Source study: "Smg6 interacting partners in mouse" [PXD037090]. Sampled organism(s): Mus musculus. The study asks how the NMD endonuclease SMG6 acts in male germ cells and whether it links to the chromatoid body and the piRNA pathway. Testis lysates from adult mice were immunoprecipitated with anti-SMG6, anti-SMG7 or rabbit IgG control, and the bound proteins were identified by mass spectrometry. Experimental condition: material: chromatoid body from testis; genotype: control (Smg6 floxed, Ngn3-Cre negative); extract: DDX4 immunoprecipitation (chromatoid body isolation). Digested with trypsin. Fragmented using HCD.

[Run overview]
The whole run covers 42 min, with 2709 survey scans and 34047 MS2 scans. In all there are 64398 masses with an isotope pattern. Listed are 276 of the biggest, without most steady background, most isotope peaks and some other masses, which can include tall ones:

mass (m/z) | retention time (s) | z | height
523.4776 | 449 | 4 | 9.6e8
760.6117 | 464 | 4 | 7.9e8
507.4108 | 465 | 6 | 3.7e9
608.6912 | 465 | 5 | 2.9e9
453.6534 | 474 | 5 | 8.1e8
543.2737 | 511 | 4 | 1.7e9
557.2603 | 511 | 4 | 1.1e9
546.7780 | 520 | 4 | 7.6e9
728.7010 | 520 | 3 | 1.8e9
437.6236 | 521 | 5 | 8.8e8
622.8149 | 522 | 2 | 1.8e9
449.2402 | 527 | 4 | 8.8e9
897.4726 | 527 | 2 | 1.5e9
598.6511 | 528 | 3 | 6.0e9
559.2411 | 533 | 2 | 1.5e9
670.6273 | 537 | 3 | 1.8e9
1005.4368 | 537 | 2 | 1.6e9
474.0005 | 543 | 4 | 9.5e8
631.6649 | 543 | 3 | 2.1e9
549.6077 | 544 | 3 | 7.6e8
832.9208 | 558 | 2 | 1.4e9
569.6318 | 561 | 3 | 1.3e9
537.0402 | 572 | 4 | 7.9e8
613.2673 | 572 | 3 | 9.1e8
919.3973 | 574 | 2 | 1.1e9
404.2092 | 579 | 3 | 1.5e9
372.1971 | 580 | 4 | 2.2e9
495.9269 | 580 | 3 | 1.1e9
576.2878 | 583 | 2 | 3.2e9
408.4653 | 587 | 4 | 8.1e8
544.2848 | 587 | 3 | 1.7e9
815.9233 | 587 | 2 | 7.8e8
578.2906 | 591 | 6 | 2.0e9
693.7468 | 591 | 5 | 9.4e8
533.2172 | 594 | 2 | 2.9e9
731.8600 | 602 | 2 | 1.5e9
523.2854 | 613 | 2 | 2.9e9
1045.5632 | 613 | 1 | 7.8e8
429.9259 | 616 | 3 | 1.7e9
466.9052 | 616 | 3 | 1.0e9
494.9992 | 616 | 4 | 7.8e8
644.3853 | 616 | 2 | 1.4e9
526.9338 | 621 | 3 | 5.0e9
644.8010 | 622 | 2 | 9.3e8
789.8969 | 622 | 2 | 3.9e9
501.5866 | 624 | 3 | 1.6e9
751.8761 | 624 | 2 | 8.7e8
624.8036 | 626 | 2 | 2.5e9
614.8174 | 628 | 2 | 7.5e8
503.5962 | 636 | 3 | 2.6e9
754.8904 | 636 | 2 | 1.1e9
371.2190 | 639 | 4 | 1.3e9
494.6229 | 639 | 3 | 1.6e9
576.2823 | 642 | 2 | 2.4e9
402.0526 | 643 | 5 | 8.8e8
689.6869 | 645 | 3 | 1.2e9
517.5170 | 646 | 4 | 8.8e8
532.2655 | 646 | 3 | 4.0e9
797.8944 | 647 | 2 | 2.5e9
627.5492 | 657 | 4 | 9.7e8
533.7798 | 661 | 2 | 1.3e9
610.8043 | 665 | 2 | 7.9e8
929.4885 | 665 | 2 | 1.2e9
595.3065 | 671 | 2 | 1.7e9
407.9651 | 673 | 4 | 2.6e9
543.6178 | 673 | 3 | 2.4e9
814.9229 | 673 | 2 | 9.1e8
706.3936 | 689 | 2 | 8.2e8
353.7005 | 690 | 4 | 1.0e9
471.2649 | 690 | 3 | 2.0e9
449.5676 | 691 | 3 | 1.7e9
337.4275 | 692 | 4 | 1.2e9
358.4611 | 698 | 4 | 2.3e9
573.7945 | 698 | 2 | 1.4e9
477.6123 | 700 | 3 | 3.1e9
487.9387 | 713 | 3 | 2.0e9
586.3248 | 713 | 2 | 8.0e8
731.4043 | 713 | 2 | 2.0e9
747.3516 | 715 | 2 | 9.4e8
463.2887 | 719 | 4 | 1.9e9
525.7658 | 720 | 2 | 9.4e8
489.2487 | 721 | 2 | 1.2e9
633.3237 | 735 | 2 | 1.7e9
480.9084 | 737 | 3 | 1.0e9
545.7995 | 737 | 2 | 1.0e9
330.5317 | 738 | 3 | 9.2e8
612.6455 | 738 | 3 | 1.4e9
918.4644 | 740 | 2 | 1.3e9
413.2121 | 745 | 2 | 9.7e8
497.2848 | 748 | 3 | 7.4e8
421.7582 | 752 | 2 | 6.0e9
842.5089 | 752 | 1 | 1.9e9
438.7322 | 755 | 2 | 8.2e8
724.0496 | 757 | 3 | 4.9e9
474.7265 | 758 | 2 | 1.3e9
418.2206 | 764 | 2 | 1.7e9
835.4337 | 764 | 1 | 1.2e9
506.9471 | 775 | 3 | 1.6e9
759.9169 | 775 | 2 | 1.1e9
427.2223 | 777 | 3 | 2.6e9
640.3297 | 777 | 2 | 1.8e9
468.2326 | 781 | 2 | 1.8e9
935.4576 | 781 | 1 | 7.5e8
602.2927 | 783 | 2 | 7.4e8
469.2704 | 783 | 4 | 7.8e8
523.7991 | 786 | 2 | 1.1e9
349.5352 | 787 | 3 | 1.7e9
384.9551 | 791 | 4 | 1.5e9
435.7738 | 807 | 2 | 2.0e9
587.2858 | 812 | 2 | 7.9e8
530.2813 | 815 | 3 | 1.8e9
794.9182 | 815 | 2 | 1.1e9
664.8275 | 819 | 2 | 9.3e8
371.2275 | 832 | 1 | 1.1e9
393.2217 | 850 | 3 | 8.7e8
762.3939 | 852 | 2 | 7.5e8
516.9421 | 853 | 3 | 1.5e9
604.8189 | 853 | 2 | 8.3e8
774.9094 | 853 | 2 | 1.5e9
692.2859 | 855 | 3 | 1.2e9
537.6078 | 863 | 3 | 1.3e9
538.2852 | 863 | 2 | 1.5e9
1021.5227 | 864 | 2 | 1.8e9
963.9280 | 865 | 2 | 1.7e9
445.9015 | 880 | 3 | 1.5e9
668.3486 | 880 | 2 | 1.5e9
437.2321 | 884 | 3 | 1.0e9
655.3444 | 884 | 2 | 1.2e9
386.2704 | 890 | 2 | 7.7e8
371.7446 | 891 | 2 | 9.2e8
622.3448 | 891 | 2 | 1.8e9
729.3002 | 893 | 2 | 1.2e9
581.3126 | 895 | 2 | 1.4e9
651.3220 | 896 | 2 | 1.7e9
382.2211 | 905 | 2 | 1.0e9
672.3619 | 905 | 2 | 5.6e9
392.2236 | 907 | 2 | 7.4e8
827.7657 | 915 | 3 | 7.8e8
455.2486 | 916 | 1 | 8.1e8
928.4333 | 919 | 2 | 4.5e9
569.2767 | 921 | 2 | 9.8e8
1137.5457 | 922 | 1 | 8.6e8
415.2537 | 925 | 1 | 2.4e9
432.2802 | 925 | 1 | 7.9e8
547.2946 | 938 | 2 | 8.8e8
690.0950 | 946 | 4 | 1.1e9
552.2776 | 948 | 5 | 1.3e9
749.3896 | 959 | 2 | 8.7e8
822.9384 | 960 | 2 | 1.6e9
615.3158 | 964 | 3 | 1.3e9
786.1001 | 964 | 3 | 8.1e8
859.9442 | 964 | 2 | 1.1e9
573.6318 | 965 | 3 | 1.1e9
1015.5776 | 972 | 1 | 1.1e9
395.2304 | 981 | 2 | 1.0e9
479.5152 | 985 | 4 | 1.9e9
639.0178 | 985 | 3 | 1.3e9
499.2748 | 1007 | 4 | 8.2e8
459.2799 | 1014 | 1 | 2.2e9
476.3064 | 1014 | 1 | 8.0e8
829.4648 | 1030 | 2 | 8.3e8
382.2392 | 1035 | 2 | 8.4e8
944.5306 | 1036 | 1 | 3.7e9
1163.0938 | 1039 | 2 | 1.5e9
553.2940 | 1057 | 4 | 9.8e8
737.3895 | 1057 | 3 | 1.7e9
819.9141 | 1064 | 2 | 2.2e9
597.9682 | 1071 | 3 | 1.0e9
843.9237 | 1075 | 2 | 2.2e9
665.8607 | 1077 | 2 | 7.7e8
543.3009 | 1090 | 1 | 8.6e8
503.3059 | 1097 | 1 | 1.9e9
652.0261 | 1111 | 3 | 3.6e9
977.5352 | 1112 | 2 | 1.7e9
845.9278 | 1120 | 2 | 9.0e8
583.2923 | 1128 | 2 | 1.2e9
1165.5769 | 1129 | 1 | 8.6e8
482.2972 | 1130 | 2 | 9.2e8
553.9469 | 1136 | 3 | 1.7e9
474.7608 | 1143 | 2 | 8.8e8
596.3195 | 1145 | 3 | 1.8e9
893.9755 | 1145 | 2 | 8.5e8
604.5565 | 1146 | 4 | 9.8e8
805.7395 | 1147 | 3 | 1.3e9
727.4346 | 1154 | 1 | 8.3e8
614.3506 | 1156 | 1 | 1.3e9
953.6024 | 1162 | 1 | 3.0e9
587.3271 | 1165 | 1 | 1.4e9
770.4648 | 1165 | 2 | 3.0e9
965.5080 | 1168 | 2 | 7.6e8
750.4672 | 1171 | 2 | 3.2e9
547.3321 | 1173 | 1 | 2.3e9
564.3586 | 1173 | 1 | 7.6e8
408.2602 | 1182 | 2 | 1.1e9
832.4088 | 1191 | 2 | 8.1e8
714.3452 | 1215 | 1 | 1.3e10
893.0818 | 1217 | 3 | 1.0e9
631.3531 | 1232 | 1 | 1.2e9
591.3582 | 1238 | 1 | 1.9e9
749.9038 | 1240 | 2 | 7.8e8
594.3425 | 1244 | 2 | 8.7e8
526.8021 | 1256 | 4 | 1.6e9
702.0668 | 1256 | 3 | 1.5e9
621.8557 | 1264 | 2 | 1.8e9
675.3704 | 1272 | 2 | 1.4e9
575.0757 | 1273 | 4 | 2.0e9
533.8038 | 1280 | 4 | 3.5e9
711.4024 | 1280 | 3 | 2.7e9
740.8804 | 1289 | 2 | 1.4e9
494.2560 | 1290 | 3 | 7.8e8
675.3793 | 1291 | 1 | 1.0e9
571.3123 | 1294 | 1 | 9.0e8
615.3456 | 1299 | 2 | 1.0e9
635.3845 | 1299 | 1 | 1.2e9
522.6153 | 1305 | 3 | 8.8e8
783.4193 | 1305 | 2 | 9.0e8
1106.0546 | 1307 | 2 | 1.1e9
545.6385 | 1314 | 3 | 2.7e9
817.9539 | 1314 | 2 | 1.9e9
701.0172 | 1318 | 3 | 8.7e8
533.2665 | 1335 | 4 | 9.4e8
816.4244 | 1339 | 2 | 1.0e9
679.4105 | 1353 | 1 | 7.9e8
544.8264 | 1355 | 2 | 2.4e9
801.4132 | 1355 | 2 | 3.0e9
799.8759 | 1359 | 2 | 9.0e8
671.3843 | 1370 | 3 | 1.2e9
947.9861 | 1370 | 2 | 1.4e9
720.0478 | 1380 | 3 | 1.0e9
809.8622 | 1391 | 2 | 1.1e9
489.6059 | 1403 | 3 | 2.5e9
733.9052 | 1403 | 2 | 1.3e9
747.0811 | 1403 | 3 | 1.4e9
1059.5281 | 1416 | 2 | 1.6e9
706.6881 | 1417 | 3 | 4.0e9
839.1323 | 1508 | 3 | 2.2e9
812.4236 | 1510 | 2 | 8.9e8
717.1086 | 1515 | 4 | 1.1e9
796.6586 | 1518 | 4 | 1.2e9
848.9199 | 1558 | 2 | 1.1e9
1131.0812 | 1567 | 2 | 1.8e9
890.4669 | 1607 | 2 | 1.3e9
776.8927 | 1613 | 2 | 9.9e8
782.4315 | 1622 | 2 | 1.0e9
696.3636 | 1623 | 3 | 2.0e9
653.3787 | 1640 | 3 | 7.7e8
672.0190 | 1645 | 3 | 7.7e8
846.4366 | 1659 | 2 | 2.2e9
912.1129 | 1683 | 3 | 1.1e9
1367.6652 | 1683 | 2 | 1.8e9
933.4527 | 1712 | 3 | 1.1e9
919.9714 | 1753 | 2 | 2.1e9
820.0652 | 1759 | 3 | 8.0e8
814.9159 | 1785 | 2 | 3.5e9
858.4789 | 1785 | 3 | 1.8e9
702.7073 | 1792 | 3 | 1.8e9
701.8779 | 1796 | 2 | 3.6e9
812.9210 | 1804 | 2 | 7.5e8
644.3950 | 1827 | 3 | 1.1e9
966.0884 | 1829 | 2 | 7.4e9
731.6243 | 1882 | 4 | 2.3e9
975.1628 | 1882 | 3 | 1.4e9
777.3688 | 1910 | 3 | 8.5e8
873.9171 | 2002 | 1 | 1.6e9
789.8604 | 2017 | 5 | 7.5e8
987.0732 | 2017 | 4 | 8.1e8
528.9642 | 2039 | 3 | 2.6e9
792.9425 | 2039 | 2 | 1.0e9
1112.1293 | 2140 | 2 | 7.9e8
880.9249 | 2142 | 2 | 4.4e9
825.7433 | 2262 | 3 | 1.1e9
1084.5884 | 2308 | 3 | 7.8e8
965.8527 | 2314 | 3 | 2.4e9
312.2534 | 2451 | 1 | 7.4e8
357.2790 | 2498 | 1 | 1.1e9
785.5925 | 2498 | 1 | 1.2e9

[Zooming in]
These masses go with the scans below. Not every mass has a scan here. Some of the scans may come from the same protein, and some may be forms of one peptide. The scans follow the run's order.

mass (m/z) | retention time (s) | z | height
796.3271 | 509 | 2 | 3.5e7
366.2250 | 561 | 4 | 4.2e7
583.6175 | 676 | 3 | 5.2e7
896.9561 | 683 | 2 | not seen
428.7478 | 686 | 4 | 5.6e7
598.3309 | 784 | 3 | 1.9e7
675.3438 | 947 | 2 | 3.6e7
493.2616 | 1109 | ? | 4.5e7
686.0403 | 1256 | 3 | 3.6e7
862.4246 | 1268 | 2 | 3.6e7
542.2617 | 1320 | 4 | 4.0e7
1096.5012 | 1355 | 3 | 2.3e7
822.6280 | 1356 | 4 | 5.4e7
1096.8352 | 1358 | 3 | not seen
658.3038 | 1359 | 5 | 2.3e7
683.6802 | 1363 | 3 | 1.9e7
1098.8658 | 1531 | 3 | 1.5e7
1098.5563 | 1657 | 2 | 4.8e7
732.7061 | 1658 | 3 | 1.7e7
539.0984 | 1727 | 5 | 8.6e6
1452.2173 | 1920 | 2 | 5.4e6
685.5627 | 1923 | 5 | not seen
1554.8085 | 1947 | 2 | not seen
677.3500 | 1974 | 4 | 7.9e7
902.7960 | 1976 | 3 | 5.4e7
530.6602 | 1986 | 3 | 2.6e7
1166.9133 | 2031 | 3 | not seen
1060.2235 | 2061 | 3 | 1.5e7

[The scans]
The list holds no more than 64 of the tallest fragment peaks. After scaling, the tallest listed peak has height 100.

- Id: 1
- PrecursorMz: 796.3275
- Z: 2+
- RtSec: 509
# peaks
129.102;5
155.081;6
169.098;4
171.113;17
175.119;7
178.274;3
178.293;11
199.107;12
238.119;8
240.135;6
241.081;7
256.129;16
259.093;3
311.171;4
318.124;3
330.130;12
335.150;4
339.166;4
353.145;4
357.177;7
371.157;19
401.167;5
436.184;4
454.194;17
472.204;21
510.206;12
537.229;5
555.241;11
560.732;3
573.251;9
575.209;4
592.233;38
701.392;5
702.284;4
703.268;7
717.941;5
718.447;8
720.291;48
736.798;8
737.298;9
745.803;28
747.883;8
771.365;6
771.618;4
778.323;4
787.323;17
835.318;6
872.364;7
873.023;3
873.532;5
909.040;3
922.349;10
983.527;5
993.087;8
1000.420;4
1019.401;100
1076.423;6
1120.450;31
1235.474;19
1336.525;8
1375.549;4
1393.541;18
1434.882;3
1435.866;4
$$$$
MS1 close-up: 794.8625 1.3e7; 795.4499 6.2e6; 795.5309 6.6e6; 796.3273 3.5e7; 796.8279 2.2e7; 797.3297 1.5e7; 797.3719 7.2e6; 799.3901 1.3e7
First choice: TPGTDTPSDQPC(cam)C(cam)R, 0.99
Assignments: 155.081: int(PG), 171.113: a2, 175.119: y1, 199.107: b2, 238.119: b3-H2O, 256.129: b3, 318.124: y2-NH3, 335.150: y2, 339.166: b4-H2O, 357.177: b4, 371.157: int(PGTD), 401.167: int(DTPS), 454.194: b5-H2O, 472.204: b5, 510.206: y8²⁺, 555.241: b6-H2O, 560.732: y9²⁺, 573.251: b6, 575.209: y4-NH3, 592.233: y4, 703.268: y5-NH3, 720.291: y5, 736.798: y13-H2O²⁺, 737.298: y13-H2O²⁺ M+1, 745.803: y13²⁺, 787.323: p-H2O²⁺, 835.318: y6, 872.364: b9, 922.349: y7, 1000.420: b10, 1019.401: y8, 1120.450: y9, 1235.474: y10, 1336.525: y11, 1393.541: y12

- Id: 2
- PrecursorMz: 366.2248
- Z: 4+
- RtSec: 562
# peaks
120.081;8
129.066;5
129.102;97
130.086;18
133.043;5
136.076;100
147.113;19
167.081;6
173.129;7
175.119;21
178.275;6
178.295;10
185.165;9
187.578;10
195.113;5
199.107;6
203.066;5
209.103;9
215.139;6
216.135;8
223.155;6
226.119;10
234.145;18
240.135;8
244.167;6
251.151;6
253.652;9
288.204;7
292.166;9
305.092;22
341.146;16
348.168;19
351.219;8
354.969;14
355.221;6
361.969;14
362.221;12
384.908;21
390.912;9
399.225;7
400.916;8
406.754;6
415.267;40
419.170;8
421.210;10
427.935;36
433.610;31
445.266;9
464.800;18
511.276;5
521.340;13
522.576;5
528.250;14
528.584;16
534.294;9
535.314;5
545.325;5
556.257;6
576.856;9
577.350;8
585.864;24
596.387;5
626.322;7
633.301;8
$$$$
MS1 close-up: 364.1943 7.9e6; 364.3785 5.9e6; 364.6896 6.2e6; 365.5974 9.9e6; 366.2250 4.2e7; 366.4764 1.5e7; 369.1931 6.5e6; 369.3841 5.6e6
First choice: YKELVKRPTISK, 0.99
Assignments: 129.102: y1-H2O, 130.086: y1-NH3, 136.076: Y immonium, 147.113: y1, 199.107: int(PT), 215.139: int(TI), 216.135: y2-H2O, 234.145: y2, 292.166: b2, 351.219: y6²⁺, 361.969: p-NH3⁴⁺, 362.221: p-NH3⁴⁺ M+1, 390.912: y10³⁺, 399.225: int(PTIS), 406.754: y7-NH3²⁺, 415.267: y7²⁺, 421.210: b3, 433.610: y11³⁺, 464.800: y8²⁺, 521.340: y9²⁺, 534.294: b4, 545.325: y5, 576.856: y10-H2O²⁺, 577.350: y10-NH3²⁺, 585.864: y10²⁺

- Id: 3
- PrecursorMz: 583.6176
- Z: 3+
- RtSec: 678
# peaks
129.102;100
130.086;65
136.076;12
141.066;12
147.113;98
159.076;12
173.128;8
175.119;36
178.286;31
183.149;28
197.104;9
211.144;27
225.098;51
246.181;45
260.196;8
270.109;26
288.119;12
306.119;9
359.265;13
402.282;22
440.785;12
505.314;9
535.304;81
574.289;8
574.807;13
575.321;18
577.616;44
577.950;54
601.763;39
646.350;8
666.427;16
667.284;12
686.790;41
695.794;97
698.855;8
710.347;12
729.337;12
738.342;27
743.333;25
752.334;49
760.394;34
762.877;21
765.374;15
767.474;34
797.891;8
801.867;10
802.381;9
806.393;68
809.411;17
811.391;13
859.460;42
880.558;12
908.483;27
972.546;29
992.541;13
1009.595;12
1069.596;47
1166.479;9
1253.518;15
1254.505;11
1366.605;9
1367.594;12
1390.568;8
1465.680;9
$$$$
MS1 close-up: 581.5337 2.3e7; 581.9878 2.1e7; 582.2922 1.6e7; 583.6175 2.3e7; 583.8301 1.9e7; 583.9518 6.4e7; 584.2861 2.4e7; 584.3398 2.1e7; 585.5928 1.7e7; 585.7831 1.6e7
First choice: HSETFTRDNNMGLVK, 0.99
Assignments: 129.102: y1-H2O, 130.086: y1-NH3, 147.113: y1, 197.104: a2, 225.098: b2, 246.181: y2, 359.265: y3, 577.616: p-H2O³⁺, 577.950: p-H2O³⁺ M+1, 601.763: b10²⁺, 667.284: b11²⁺, 686.790: b12-H2O²⁺, 695.794: b12²⁺, 743.333: b13-H2O²⁺, 752.334: b13²⁺, 762.877: y13²⁺, 801.867: b14²⁺, 806.393: y14²⁺, 1390.568: b12

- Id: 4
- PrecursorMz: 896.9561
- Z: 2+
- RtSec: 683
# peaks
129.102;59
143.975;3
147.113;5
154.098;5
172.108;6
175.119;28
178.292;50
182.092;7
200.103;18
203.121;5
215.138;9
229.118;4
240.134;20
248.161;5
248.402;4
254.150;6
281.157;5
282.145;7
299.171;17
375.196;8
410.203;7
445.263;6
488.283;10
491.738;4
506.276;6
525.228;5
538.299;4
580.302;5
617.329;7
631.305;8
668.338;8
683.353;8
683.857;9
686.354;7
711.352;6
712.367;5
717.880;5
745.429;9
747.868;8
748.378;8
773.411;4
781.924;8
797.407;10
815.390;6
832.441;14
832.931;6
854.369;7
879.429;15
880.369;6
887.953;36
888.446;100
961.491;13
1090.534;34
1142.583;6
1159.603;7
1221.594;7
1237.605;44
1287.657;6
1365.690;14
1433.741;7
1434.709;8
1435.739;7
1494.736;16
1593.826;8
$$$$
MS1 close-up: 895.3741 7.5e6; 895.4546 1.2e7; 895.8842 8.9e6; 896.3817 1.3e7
First choice: QAVEKFEESKELAER, 0.99
Assignments: 172.108: a2, 175.119: y1, 182.092: b2-H2O, 200.103: b2, 229.118: int(VE), 281.157: b3-H2O, 282.145: b3-NH3, 299.171: b3, 375.196: y3, 410.203: b4-H2O, 488.283: y4, 538.299: b5-H2O, 617.329: y5, 683.353: y11²⁺, 683.857: y11²⁺ M+1, 686.354: b6-NH3, 745.429: y6, 747.868: y12²⁺, 797.407: y13²⁺, 815.390: b7-NH3, 832.441: y7, 832.931: y14²⁺, 887.953: p-H2O²⁺, 888.446: p-NH3²⁺, 961.491: y8, 1090.534: y9, 1237.605: y10, 1365.690: y11, 1494.736: y12, 1593.826: y13

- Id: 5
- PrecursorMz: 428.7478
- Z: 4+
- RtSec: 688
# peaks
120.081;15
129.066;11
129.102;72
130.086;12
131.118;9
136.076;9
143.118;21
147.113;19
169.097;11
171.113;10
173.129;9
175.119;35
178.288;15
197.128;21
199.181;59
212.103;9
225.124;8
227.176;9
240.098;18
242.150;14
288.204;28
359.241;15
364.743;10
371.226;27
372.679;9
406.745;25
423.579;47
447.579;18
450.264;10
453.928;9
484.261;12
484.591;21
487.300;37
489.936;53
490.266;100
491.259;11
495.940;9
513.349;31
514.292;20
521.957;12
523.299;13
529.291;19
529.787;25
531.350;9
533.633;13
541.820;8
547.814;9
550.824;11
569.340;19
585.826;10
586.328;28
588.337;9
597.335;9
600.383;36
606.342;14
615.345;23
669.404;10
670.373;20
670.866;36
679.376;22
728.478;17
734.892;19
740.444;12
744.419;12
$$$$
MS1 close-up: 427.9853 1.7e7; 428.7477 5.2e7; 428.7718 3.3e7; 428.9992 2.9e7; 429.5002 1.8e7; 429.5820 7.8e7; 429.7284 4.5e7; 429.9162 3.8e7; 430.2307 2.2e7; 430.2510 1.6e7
First choice: LLQQEEDKKIQLAR, 0.99
Assignments: 175.119: y1, 199.181: a2, 227.176: b2, 359.241: y3, 364.743: y6²⁺, 487.300: y4, 495.940: y12³⁺, 533.633: y13³⁺, 541.820: y9-H2O²⁺, 550.824: y9²⁺, 600.383: y5, 606.342: y10-H2O²⁺, 615.345: y10²⁺, 670.373: y11-H2O²⁺, 670.866: y11-NH3²⁺, 679.376: y11²⁺, 728.478: y6, 734.892: y12-NH3²⁺

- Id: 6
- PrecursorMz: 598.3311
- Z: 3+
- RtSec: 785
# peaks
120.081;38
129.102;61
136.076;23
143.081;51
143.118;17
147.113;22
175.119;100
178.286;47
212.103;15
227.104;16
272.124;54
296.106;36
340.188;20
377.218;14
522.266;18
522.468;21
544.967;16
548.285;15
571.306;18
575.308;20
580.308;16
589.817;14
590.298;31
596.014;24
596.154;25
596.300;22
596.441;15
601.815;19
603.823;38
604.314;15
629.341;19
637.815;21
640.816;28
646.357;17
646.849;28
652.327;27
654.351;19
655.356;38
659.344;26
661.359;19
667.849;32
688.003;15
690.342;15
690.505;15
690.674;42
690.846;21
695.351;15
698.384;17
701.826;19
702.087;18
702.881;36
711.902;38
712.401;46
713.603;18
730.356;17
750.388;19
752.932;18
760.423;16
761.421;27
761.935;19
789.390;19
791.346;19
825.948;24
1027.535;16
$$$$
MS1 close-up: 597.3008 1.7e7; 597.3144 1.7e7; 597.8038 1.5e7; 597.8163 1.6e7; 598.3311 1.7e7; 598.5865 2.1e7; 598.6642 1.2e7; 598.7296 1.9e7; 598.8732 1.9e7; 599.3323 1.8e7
First choice: AAEVLISQLDREHRR, 0.90
Assignments: 143.081: b2, 175.119: y1, 272.124: b3, 377.218: y5²⁺, 589.817: y9-H2O²⁺, 590.298: y9-NH3²⁺, 646.357: y10-H2O²⁺, 646.849: y10-NH3²⁺, 654.351: b12-H2O²⁺, 655.356: y10²⁺, 702.881: y11-H2O²⁺, 711.902: y11²⁺, 712.401: y11²⁺ M+1, 752.932: y12-NH3²⁺, 761.421: y12²⁺, 825.948: y13²⁺

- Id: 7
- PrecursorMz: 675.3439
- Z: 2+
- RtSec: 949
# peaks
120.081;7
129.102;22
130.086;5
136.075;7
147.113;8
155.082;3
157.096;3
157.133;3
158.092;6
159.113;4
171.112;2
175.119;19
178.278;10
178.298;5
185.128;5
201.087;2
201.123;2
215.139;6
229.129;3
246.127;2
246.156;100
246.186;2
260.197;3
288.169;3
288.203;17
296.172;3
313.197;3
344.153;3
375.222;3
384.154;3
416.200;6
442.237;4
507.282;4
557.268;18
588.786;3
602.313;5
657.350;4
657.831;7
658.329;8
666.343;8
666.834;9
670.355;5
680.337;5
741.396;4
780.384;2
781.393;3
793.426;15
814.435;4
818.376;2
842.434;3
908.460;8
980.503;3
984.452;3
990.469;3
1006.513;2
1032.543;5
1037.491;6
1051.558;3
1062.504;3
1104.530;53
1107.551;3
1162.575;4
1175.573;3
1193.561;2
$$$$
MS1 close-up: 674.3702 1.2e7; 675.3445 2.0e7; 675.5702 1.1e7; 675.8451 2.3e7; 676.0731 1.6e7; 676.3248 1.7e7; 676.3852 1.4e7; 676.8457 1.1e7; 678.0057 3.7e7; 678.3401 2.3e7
First choice: GVREDIATFDAR, 0.99
Assignments: 120.081: F immonium, 129.102: a2, 157.096: b2, 157.133: int(IA-CO), 158.092: y1-NH3, 175.119: y1, 185.128: int(IA), 229.129: y2-NH3, 246.156: y2, 296.172: b3-NH3, 313.197: b3, 344.153: y3-NH3, 442.237: b4, 557.268: b5, 588.786: y10-NH3²⁺, 666.343: p-H2O²⁺, 666.834: p-NH3²⁺, 670.355: b6, 680.337: y6, 741.396: b7, 793.426: y7, 842.434: b8, 908.460: y8, 1037.491: y9, 1104.530: b10, 1175.573: b11

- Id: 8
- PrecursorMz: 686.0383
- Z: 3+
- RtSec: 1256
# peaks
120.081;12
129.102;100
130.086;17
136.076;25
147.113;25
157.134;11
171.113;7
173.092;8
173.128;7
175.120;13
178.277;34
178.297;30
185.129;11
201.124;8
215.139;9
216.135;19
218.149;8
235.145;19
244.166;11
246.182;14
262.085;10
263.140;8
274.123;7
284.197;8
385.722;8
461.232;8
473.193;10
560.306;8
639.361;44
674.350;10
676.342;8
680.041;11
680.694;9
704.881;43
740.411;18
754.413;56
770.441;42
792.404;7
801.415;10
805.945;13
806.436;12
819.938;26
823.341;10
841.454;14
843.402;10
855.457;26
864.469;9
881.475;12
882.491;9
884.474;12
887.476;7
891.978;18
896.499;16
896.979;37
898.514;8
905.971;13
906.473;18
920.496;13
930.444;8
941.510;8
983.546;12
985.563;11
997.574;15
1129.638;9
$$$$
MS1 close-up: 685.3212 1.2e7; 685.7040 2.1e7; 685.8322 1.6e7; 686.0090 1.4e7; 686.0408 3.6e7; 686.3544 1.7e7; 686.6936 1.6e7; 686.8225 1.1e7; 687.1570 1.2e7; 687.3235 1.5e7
First choice: SKIDDELKEVQPLVNEAK selected as M+1, 0.98
Assignments: 129.102: y1-H2O, 130.086: y1-NH3, 147.113: y1, 201.124: y2-NH3, 216.135: b2, 218.149: y2, 385.722: y7²⁺, 461.232: y4, 560.306: y5, 680.041: p-NH3³⁺, 740.411: y13-NH3²⁺, 770.441: y7, 801.415: b7, 806.436: y14²⁺, 881.475: y8-NH3, 898.514: y8, 920.496: y16²⁺, 997.574: y9

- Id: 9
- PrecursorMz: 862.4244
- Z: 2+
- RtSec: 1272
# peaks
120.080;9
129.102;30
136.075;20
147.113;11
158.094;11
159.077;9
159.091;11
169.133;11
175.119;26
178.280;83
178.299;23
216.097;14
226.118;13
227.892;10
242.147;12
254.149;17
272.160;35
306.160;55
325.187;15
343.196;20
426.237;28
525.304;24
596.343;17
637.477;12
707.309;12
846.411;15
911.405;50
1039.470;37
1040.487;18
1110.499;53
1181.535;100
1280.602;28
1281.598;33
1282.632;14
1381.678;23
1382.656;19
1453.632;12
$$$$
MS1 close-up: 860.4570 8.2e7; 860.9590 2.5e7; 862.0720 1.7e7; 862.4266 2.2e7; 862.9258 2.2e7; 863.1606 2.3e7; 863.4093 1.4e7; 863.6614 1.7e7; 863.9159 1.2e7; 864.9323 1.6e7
First choice: TGLATVAAQGFQASDMR, 0.99
Assignments: 120.080: F immonium, 158.094: y1-NH3, 159.077: b2, 175.119: y1, 254.149: b3-H2O, 272.160: b3, 306.160: y2, 325.187: b4-H2O, 343.196: b4, 426.237: b5-H2O, 525.304: b6-H2O, 596.343: b7-H2O, 707.309: y6, 911.405: y8, 1039.470: y9, 1110.499: y10, 1181.535: y11, 1280.602: y12, 1281.598: y12 M+1

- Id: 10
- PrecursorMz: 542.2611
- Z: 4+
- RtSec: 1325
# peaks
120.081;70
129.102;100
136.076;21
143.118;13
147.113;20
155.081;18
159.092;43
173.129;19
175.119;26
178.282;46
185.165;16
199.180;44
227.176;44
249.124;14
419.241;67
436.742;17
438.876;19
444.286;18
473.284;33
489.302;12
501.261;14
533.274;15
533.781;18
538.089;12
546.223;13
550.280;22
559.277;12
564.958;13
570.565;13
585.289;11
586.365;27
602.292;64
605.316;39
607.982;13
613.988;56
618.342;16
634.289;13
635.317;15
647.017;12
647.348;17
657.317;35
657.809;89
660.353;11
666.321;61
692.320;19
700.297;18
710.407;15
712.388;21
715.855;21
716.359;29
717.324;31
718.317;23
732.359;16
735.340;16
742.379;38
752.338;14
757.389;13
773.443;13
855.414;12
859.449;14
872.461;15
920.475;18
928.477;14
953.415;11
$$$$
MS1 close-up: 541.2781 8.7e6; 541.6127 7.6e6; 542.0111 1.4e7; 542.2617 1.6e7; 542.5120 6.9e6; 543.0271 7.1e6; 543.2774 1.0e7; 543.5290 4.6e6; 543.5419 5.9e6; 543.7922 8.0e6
First choice: no reliable match

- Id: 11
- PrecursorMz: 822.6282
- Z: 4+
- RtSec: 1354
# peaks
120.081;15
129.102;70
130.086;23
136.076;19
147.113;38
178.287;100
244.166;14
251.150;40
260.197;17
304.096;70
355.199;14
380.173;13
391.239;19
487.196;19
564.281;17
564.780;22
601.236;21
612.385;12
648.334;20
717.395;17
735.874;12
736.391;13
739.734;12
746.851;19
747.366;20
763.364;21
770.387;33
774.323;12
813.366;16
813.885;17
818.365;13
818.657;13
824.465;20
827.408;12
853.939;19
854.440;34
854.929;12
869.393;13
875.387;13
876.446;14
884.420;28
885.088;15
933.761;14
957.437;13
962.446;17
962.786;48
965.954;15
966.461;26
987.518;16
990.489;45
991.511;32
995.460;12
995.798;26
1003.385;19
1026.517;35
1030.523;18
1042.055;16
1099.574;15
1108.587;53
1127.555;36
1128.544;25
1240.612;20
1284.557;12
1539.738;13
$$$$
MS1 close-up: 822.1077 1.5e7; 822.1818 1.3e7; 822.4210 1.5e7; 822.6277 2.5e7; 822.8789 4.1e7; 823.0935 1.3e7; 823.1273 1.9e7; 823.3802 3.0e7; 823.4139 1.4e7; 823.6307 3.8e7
First choice: DGMVSFHDNPEKYNNPAMLHNIDQEMLK, 0.99
Assignments: 120.081: F immonium, 129.102: y1-H2O, 130.086: y1-NH3, 136.076: Y immonium, 147.113: y1, 260.197: y2, 304.096: b3, 355.199: int(PEK), 391.239: y3, 564.281: y9²⁺, 564.780: y9²⁺ M+1, 648.334: y5, 746.851: y25⁴⁺, 763.364: y6, 770.387: y13²⁺, 774.323: b7, 818.365: p-NH3⁴⁺, 827.408: y14²⁺, 876.446: y7, 884.420: y15²⁺, 957.437: y16-NH3²⁺, 962.446: y24³⁺, 962.786: y24³⁺ M+1, 965.954: y16²⁺, 966.461: y16²⁺ M+1, 990.489: y8, 995.460: y25³⁺, 995.798: y25³⁺ M+1, 1003.385: b9, 1127.555: y9, 1240.612: y10, 1539.738: y13

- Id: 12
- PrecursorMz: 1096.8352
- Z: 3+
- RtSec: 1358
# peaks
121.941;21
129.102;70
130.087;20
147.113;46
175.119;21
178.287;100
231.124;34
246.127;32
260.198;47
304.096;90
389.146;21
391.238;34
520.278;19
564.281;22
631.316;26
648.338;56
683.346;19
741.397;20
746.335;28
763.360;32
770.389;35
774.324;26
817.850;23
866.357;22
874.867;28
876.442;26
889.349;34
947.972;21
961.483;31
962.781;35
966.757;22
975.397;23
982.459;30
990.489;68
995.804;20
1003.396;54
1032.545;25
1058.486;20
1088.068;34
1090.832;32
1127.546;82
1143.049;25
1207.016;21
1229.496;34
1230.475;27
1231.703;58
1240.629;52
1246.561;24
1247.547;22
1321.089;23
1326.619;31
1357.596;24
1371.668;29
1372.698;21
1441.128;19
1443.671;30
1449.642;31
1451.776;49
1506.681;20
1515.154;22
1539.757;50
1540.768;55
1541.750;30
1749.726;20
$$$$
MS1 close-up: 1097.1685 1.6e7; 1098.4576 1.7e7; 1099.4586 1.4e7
Against scan 11, this peptide measures about 1.00 Da heavier. The peaks in common include that scan's y6, y7, y8, y9, y9²⁺, y10, y13 and y13²⁺. Moved by the same mass, divided by the ion's charge: scan 11's y25³⁺ to 995.804.
First choice: DGMVSFHDNPEKYNN(deam)PAMLHNIDQEMLK, 0.65; alternatively DGMVSFHDNPEKYNNPAMLHNIDQEMLK selected as M+1, 0.30
Assignments (top candidate): 129.102: y1-H2O, 130.087: y1-NH3, 147.113: y1, 260.198: y2, 304.096: b3, 389.146: int(QEM), 391.238: y3, 520.278: y4, 564.281: y9²⁺, 631.316: y5-NH3, 648.338: y5, 746.335: y6-NH3, 763.360: y6, 770.389: y13²⁺, 774.324: b7, 817.850: b14²⁺, 866.357: b15-H2O²⁺, 876.442: y7, 889.349: b8, 975.397: a9, 990.489: y8, 995.804: y25³⁺, 1003.396: b9, 1058.486: y27³⁺, 1090.832: p-H2O³⁺, 1127.546: y9, 1207.016: b21²⁺, 1229.496: b11, 1240.629: y10, 1321.089: b23²⁺, 1326.619: y22²⁺, 1357.596: b12, 1371.668: y11, 1441.128: b25-NH3²⁺, 1443.671: y24²⁺, 1449.642: b25²⁺, 1515.154: b26²⁺, 1539.757: y13, 1540.768: y13 M+1, 1749.726: b15

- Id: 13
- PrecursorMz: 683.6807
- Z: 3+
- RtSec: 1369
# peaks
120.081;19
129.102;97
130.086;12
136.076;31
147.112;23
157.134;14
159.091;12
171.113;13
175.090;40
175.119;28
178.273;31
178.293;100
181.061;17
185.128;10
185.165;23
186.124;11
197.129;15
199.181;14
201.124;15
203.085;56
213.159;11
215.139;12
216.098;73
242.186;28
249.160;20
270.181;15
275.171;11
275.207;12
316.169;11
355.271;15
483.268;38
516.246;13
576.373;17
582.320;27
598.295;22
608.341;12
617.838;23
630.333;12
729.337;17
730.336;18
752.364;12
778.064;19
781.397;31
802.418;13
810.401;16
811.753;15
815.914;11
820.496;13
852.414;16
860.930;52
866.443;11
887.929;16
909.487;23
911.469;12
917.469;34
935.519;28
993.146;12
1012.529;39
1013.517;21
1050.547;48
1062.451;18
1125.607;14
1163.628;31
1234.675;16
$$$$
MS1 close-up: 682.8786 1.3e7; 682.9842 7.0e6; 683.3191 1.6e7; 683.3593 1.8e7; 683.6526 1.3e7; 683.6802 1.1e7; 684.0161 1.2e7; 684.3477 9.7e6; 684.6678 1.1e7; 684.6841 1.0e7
First choice: SQITWDNPKELEGYIQK, 0.90
Assignments: 129.102: y1-H2O, 130.086: y1-NH3, 136.076: Y immonium, 147.112: y1, 159.091: W immonium, 216.098: b2, 275.171: y2, 516.246: int(ITWD), 598.295: b5-H2O, 608.341: y5, 810.401: y13²⁺, 852.414: y14-NH3²⁺, 860.930: y14²⁺, 887.929: b15²⁺, 917.469: y15²⁺
Likely co-fragmented peptide: MALDDMISTLKK (2+, m/z 683.36): 203.085: b2, 275.207: y2, 316.169: b3, 576.373: y5, 820.496: y7, 935.519: y8, 1050.547: y9, 1163.628: y10, 1234.675: y11

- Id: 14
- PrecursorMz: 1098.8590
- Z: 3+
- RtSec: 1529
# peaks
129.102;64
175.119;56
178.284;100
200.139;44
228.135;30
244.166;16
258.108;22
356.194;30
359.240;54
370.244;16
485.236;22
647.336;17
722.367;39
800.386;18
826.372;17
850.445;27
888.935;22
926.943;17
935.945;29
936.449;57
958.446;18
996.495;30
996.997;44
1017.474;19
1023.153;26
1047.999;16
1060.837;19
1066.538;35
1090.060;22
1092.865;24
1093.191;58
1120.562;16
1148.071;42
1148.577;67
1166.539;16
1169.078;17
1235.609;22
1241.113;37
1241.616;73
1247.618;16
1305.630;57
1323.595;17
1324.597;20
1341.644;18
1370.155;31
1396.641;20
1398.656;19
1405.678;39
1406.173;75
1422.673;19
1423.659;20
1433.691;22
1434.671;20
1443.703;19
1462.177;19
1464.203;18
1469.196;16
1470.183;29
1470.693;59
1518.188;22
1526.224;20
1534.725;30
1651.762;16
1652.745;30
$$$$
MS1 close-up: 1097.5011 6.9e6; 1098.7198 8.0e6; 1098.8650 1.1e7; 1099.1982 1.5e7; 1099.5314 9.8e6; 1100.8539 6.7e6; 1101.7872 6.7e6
First choice: IKQDEADSALQEITVSMQ(deam)DASEQKTELER selected as M+1, 0.65; alternatively IKQDEADSALQ(deam)EITVSMQDASEQKTELER selected as M+1, 0.10; alternatively IKQDEADSALQEITVSMQDASEQ(deam)KTELER selected as M+1, 0.10; alternatively IKQDEADSALQEITVSMQDASEQKTELER selected as M+2, 0.05
Assignments (top candidate): 175.119: y1, 370.244: b3, 647.336: y5, 800.386: b7, 926.943: y16²⁺, 958.446: b9, 1047.999: y18²⁺, 1060.837: y28³⁺, 1092.865: p-NH3³⁺, 1093.191: p-NH3³⁺ M+1, 1247.618: y22²⁺, 1305.630: y11, 1396.641: y25-NH3²⁺, 1434.671: y12, 1518.188: y27-NH3²⁺, 1652.745: y14

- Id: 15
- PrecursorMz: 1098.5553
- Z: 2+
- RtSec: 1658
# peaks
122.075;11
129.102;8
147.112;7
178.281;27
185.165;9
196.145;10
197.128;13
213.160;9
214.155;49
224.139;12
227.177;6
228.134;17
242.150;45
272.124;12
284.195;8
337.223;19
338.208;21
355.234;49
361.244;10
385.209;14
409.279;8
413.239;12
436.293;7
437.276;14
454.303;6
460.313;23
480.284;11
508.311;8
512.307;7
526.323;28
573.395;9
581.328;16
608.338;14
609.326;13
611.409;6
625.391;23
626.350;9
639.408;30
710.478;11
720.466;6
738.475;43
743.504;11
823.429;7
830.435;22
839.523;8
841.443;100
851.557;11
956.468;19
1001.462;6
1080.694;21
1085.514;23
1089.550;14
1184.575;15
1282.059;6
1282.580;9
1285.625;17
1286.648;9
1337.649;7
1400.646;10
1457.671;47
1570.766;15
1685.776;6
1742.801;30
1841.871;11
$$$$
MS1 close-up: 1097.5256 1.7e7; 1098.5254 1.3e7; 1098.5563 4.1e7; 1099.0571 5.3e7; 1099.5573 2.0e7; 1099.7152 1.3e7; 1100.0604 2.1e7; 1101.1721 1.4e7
First choice: QILVGDIGDTVEDPYTSFVK, 0.99
Assignments: 129.102: y1-H2O, 147.112: y1, 185.165: int(LV-CO), 213.160: int(LV), 214.155: a2, 224.139: b2-H2O, 227.177: int(IL), 242.150: b2, 272.124: int(VGD), 337.223: b3-H2O, 338.208: b3-NH3, 355.234: b3, 385.209: int(LVGD), 436.293: b4-H2O, 437.276: b4-NH3, 454.303: b4, 480.284: y4, 581.328: y5, 608.338: b6-H2O, 609.326: b6-NH3, 626.350: b6, 823.429: y7-H2O, 841.443: y7, 956.468: y8, 1085.514: y9, 1089.550: p-H2O²⁺, 1184.575: y10, 1285.625: y11, 1337.649: b13-H2O, 1400.646: y12, 1457.671: y13, 1570.766: y14, 1685.776: y15, 1742.801: y16, 1841.871: y17

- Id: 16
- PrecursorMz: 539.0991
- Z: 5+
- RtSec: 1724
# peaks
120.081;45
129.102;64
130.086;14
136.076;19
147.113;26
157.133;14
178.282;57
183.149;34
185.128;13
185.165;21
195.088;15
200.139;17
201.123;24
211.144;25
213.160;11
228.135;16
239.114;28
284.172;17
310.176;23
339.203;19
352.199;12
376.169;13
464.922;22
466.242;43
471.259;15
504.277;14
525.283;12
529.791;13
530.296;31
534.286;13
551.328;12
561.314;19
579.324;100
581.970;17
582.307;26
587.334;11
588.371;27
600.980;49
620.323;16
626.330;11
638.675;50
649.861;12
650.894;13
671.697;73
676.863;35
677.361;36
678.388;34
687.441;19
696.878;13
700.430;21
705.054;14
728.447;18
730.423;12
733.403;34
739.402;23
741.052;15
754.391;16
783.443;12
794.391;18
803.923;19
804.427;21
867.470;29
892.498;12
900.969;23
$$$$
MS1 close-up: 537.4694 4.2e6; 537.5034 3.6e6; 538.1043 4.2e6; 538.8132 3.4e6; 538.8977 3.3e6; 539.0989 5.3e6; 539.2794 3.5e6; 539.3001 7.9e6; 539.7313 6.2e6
First choice: no confident match

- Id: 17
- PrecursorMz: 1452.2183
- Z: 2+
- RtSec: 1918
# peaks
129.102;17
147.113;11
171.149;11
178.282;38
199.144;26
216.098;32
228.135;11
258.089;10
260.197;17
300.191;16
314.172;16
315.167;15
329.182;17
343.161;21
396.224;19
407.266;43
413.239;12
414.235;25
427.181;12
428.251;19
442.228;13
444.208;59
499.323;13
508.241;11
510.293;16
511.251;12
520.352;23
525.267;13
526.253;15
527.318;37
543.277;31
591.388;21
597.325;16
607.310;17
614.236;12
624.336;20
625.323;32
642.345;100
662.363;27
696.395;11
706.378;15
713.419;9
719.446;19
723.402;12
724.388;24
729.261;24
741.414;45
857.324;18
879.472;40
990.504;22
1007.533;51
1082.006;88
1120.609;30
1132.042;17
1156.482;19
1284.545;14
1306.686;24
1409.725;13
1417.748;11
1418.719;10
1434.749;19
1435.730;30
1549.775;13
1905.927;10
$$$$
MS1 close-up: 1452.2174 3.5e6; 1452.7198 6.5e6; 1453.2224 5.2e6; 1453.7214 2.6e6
First choice: VVTNIDVPC(cam)GGNQDQWIQC(cam)GAALFLK, 0.99
Assignments: 129.102: y1-H2O, 147.113: y1, 171.149: a2, 199.144: b2, 216.098: int(TN), 228.135: int(NI), 258.089: int(PC(cam)), 260.197: y2, 300.191: b3, 315.167: int(VTN), 329.182: int(TNI), 343.161: int(NID), 396.224: b4-H2O, 407.266: y3, 414.235: b4, 428.251: int(VTNI), 442.228: int(NIDV), 444.208: int(TNID), 499.323: a5, 510.293: b5-NH3, 520.352: y4, 527.318: b5, 591.388: y5, 614.236: int(PC(cam)GGNQ), 624.336: b6-H2O, 625.323: b6-NH3, 642.345: b6, 713.419: a7, 719.446: y7, 723.402: b7-H2O, 724.388: b7-NH3, 741.414: b7, 879.472: y8, 990.504: y9-NH3, 1007.533: y9, 1082.006: y19²⁺, 1120.609: y10, 1306.686: y11, 1434.749: y12, 1549.775: y13, 1905.927: y17

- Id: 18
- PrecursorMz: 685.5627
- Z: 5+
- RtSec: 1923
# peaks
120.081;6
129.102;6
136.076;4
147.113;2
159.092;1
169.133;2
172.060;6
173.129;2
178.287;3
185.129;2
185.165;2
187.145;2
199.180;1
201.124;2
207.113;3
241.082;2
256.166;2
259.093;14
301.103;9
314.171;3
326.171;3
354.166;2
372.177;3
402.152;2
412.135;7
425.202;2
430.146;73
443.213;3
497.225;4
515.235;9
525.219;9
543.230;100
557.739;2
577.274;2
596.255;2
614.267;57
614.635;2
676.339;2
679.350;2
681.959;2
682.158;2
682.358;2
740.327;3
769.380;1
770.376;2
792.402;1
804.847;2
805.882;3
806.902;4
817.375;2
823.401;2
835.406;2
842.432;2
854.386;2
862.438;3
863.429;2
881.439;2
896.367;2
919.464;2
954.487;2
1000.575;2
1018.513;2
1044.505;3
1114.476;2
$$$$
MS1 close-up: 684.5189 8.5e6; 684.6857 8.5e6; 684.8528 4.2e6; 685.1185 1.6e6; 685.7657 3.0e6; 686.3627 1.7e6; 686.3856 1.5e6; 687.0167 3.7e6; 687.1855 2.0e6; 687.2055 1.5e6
First choice: QLFRPVAMSRPDNDLIAEVILYSEGFKDAK selected as M+1, 0.60; alternatively something unlisted, 0.40
Assignments: 120.081: F immonium, 129.102: y1-H2O, 136.076: Y immonium, 147.113: y1, 201.124: y2-NH3, 681.959: p-NH3⁵⁺, 682.158: p-NH3⁵⁺ M+1, 682.358: p-NH3⁵⁺ M+2, 805.882: b14-NH3²⁺, 862.438: b15-NH3²⁺, 863.429: y8-H2O, 881.439: y8, 954.487: b17-NH3²⁺, 1018.513: b18-H2O²⁺, 1044.505: y9

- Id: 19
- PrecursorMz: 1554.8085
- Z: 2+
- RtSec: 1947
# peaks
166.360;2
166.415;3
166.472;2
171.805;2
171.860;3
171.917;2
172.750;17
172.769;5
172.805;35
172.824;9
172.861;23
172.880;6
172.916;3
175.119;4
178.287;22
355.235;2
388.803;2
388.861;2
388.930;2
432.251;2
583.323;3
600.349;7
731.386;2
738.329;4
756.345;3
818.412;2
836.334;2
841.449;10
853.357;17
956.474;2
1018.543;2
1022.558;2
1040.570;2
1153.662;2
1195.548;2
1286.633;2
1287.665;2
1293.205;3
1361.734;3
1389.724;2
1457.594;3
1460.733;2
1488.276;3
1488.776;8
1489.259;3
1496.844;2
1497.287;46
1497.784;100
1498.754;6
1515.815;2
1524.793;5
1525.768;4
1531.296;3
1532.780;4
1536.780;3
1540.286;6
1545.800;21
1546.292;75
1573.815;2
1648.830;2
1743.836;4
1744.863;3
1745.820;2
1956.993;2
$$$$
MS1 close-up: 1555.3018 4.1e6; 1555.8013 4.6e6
First choice: DSQGHGRDLSAAGIGLLAAATQSLSMPASLGR, 0.90
Assignments: 175.119: y1, 355.235: int(GLLA), 432.251: y4, 583.323: y6-NH3, 600.349: y6, 731.386: y7, 738.329: b7, 818.412: y8, 836.334: b8-NH3, 853.357: b8, 1018.543: y10, 1195.548: b12, 1389.724: y14, 1460.733: y15, 1488.276: y31-H2O²⁺, 1488.776: y31-NH3²⁺, 1497.287: y31²⁺, 1497.784: y31²⁺ M+1, 1545.800: p-H2O²⁺, 1546.292: p-NH3²⁺, 1573.815: y16, 1648.830: b17

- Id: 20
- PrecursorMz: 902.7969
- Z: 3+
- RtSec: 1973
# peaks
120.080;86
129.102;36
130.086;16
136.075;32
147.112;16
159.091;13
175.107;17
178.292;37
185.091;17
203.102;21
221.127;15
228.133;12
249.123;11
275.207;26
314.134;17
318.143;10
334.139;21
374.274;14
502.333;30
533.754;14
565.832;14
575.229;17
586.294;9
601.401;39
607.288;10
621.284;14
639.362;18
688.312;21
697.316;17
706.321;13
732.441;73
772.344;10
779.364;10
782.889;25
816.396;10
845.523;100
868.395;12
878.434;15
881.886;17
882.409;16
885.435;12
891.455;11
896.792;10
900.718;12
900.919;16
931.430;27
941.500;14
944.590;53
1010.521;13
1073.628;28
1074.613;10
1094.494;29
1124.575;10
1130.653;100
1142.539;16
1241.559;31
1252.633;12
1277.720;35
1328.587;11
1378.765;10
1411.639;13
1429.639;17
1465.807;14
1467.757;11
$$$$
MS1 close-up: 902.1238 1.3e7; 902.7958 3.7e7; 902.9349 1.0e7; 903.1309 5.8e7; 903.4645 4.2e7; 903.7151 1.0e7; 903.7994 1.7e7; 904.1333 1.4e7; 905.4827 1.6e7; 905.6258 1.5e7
First choice: TTEQDLKDYFSTFGEVLMVQVKK, 0.99
Assignments: 120.080: F immonium, 129.102: y1-H2O, 130.086: y1-NH3, 136.075: Y immonium, 147.112: y1, 175.107: a2, 185.091: b2-H2O, 203.102: b2, 221.127: int(TF-CO), 228.133: int(VQ), 249.123: int(TF), 275.207: y2, 314.134: b3-H2O, 334.139: int(FGE), 374.274: y3, 502.333: y4, 565.832: y10²⁺, 575.229: b5, 601.401: y5, 621.284: b10²⁺, 639.362: y11²⁺, 688.312: b6, 706.321: b12-H2O²⁺, 732.441: y6, 816.396: b7, 845.523: y7, 881.886: b15²⁺, 896.792: p-H2O³⁺, 931.430: b8, 944.590: y8, 1073.628: y9, 1094.494: b9, 1130.653: y10, 1241.559: b10, 1252.633: y21²⁺, 1277.720: y11, 1328.587: b11, 1378.765: y12, 1411.639: b12-H2O, 1429.639: b12, 1465.807: y13

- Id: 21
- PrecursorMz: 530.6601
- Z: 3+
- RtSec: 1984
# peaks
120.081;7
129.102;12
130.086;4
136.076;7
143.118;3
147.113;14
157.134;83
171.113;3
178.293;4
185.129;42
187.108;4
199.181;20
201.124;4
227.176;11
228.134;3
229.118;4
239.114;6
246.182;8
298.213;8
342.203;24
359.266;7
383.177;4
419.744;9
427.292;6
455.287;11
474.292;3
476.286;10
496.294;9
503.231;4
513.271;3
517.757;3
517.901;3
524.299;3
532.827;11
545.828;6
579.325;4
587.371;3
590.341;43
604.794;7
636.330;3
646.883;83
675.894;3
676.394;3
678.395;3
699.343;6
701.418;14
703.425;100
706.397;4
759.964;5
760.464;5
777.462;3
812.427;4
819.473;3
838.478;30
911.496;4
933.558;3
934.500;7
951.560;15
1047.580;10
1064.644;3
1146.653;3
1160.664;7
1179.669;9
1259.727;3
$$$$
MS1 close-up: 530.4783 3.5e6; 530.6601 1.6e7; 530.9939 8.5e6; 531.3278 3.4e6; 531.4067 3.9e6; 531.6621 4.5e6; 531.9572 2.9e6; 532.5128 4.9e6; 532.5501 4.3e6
First choice: ALILDIIHNIDIVK, 0.99
Assignments: 129.102: y1-H2O, 130.086: y1-NH3, 147.113: y1, 157.134: a2, 185.129: b2, 199.181: int(LI-CO), 201.124: int(LD-CO), 227.176: int(LI), 228.134: int(NI), 229.118: int(LD), 246.182: y2, 298.213: b3, 342.203: y6-H2O²⁺, 359.266: y3, 419.744: y7²⁺, 455.287: int(LILD), 474.292: y4, 476.286: y8²⁺, 532.827: y9²⁺, 587.371: y5, 590.341: y10²⁺, 646.883: y11²⁺, 701.418: y6, 703.425: y12²⁺, 759.964: y13²⁺, 760.464: y13²⁺ M+1, 838.478: y7, 933.558: y8-H2O, 951.560: y8, 1064.644: y9, 1179.669: y10

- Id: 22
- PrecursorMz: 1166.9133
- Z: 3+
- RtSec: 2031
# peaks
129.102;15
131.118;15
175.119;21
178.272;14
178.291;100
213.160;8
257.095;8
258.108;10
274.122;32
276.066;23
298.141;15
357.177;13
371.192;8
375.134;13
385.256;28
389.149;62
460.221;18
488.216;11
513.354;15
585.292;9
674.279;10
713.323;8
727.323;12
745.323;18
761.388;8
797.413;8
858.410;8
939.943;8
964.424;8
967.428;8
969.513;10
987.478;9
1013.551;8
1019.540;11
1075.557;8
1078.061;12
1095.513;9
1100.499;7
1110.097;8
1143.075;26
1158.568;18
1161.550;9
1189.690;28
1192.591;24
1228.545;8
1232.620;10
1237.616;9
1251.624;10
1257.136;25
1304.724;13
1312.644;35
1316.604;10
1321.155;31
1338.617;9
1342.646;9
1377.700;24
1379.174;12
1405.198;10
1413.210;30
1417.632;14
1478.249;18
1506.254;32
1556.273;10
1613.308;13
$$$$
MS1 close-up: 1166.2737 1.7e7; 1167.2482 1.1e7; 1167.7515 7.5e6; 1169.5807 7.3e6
First choice: LC(cam)DVGEAIQEVMESYEVEIDGKTYQVKPIR, 0.99
Assignments: 175.119: y1, 258.108: int(QE), 274.122: b2, 276.066: int(C(cam)D), 357.177: int(QEV), 371.192: int(IQE), 375.134: int(C(cam)DV), 385.256: y3, 389.149: b3, 460.221: a4, 488.216: b4, 513.354: y4, 674.279: b6, 745.323: b7, 858.410: b8, 969.513: y16²⁺, 1143.075: y19²⁺, 1189.690: y10, 1192.591: y20²⁺, 1257.136: y21²⁺, 1304.724: y11, 1312.644: y22-NH3²⁺, 1321.155: y22²⁺, 1377.700: y23²⁺, 1413.210: y24²⁺, 1506.254: y26²⁺, 1613.308: y28²⁺

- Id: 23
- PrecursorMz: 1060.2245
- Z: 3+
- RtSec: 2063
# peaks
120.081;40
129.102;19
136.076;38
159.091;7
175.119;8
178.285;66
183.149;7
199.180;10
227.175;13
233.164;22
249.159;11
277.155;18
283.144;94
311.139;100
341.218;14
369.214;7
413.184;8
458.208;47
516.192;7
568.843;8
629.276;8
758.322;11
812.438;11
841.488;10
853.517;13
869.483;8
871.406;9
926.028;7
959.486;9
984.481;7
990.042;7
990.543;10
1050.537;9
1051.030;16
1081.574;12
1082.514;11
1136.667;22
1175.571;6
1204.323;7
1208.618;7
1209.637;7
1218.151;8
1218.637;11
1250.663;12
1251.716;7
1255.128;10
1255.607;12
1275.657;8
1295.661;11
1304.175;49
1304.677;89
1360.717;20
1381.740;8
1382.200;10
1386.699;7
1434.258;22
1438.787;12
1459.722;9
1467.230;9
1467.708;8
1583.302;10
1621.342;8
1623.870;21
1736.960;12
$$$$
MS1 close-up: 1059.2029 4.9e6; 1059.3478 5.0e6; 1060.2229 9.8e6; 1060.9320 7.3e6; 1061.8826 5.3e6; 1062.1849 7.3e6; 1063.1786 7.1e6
First choice: FYFIGDDDLLEILGQSTNPSVIQSHLKK selected as M+1, 0.90
Assignments: 120.081: F immonium, 129.102: y1-H2O, 136.076: Y immonium, 199.180: int(LL-CO), 227.175: int(LL), 283.144: a2, 311.139: b2, 341.218: int(VIQ), 458.208: b3, 568.843: y10²⁺, 812.438: y15²⁺, 853.517: y7, 990.042: y18²⁺, 990.543: y18²⁺ M+1, 1136.667: y10, 1209.637: y22-NH3²⁺, 1218.151: y22²⁺, 1275.657: y23²⁺, 1295.661: y24-NH3²⁺, 1304.175: y24²⁺, 1304.677: y24²⁺ M+1, 1360.717: y25²⁺, 1434.258: y26²⁺, 1438.787: y13, 1623.870: y15, 1736.960: y16

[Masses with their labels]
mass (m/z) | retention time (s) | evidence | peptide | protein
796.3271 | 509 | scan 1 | TPGTDTPSDQPC(cam)C(cam)R | Sh3gl3
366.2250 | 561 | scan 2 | YKELVKRPTISK | Dync2h1
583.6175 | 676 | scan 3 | HSETFTRDNNMGLVK | Cops3
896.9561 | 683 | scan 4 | QAVEKFEESKELAER | Sh3gl3
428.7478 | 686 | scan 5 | LLQQEEDKKIQLAR | Dync2h1
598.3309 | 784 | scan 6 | AAEVLISQLDREHRR | Dync2h1
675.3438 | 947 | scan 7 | GVREDIATFDAR | Dync2h1
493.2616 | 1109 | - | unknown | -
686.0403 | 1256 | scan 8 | SKIDDELKEVQPLVNEAK selected as M+1 | Dync2h1
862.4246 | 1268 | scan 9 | TGLATVAAQGFQASDMR | Dync2h1
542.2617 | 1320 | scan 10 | unknown | -
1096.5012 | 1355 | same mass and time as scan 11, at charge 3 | DGMVSFHDNPEKYNNPAMLHNIDQEMLK | Cops3
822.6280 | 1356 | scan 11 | DGMVSFHDNPEKYNNPAMLHNIDQEMLK | Cops3
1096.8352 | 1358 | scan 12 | DGMVSFHDNPEKYNN(deam)PAMLHNIDQEMLK (uncertain) | Cops3
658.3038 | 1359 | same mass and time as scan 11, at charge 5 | DGMVSFHDNPEKYNNPAMLHNIDQEMLK | Cops3
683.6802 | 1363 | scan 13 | SQITWDNPKELEGYIQK | Dync2h1
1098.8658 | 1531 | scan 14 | IKQDEADSALQEITVSMQ(deam)DASEQKTELER selected as M+1 (uncertain) | Dync2h1
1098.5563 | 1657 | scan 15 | QILVGDIGDTVEDPYTSFVK | Cfl2
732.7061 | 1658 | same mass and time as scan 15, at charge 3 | QILVGDIGDTVEDPYTSFVK | Cfl2
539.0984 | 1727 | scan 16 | unknown | -
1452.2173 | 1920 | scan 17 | VVTNIDVPC(cam)GGNQDQWIQC(cam)GAALFLK | Dync2h1
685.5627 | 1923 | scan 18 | QLFRPVAMSRPDNDLIAEVILYSEGFKDAK selected as M+1 (uncertain) | Dync2h1, if the peptide is right
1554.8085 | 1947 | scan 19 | DSQGHGRDLSAAGIGLLAAATQSLSMPASLGR | Matr3
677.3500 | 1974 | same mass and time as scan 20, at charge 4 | TTEQDLKDYFSTFGEVLMVQVKK | Tardbp
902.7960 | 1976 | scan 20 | TTEQDLKDYFSTFGEVLMVQVKK | Tardbp
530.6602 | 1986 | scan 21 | ALILDIIHNIDIVK | Dync2h1
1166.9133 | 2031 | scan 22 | LC(cam)DVGEAIQEVMESYEVEIDGKTYQVKPIR | Metap2
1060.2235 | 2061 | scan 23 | FYFIGDDDLLEILGQSTNPSVIQSHLKK selected as M+1 | Dync2h1

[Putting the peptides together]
- Scans 1 and 4: 2 peptides of SH3-domain GRB2-like 3 (Sh3gl3, A0A0R4J0B8). These scans cover residues 185-199 and 278-291 of its 347 residues.
- Scans 2, 5, 6, 7, 8, 9, 13, 14, 17, 21 and 23: 11 peptides of Cytoplasmic dynein 2 heavy chain 1 (Dync2h1, Q45VK7). These scans cover residues 424-435, 661-677, 727-743, 1429-1456, 1598-1611, 2926-2954, 2971-2988, 3041-3052, 3170-3184, 3421-3434 and 4279-4304 of its 4306 residues. Scan 18 may belong here too.
- Scans 3, 11 and 12: 2 peptides of COP9 signalosome complex subunit 3 (Cops3, O88543). These scans cover residues 282-296 and 355-382 of its 423 residues.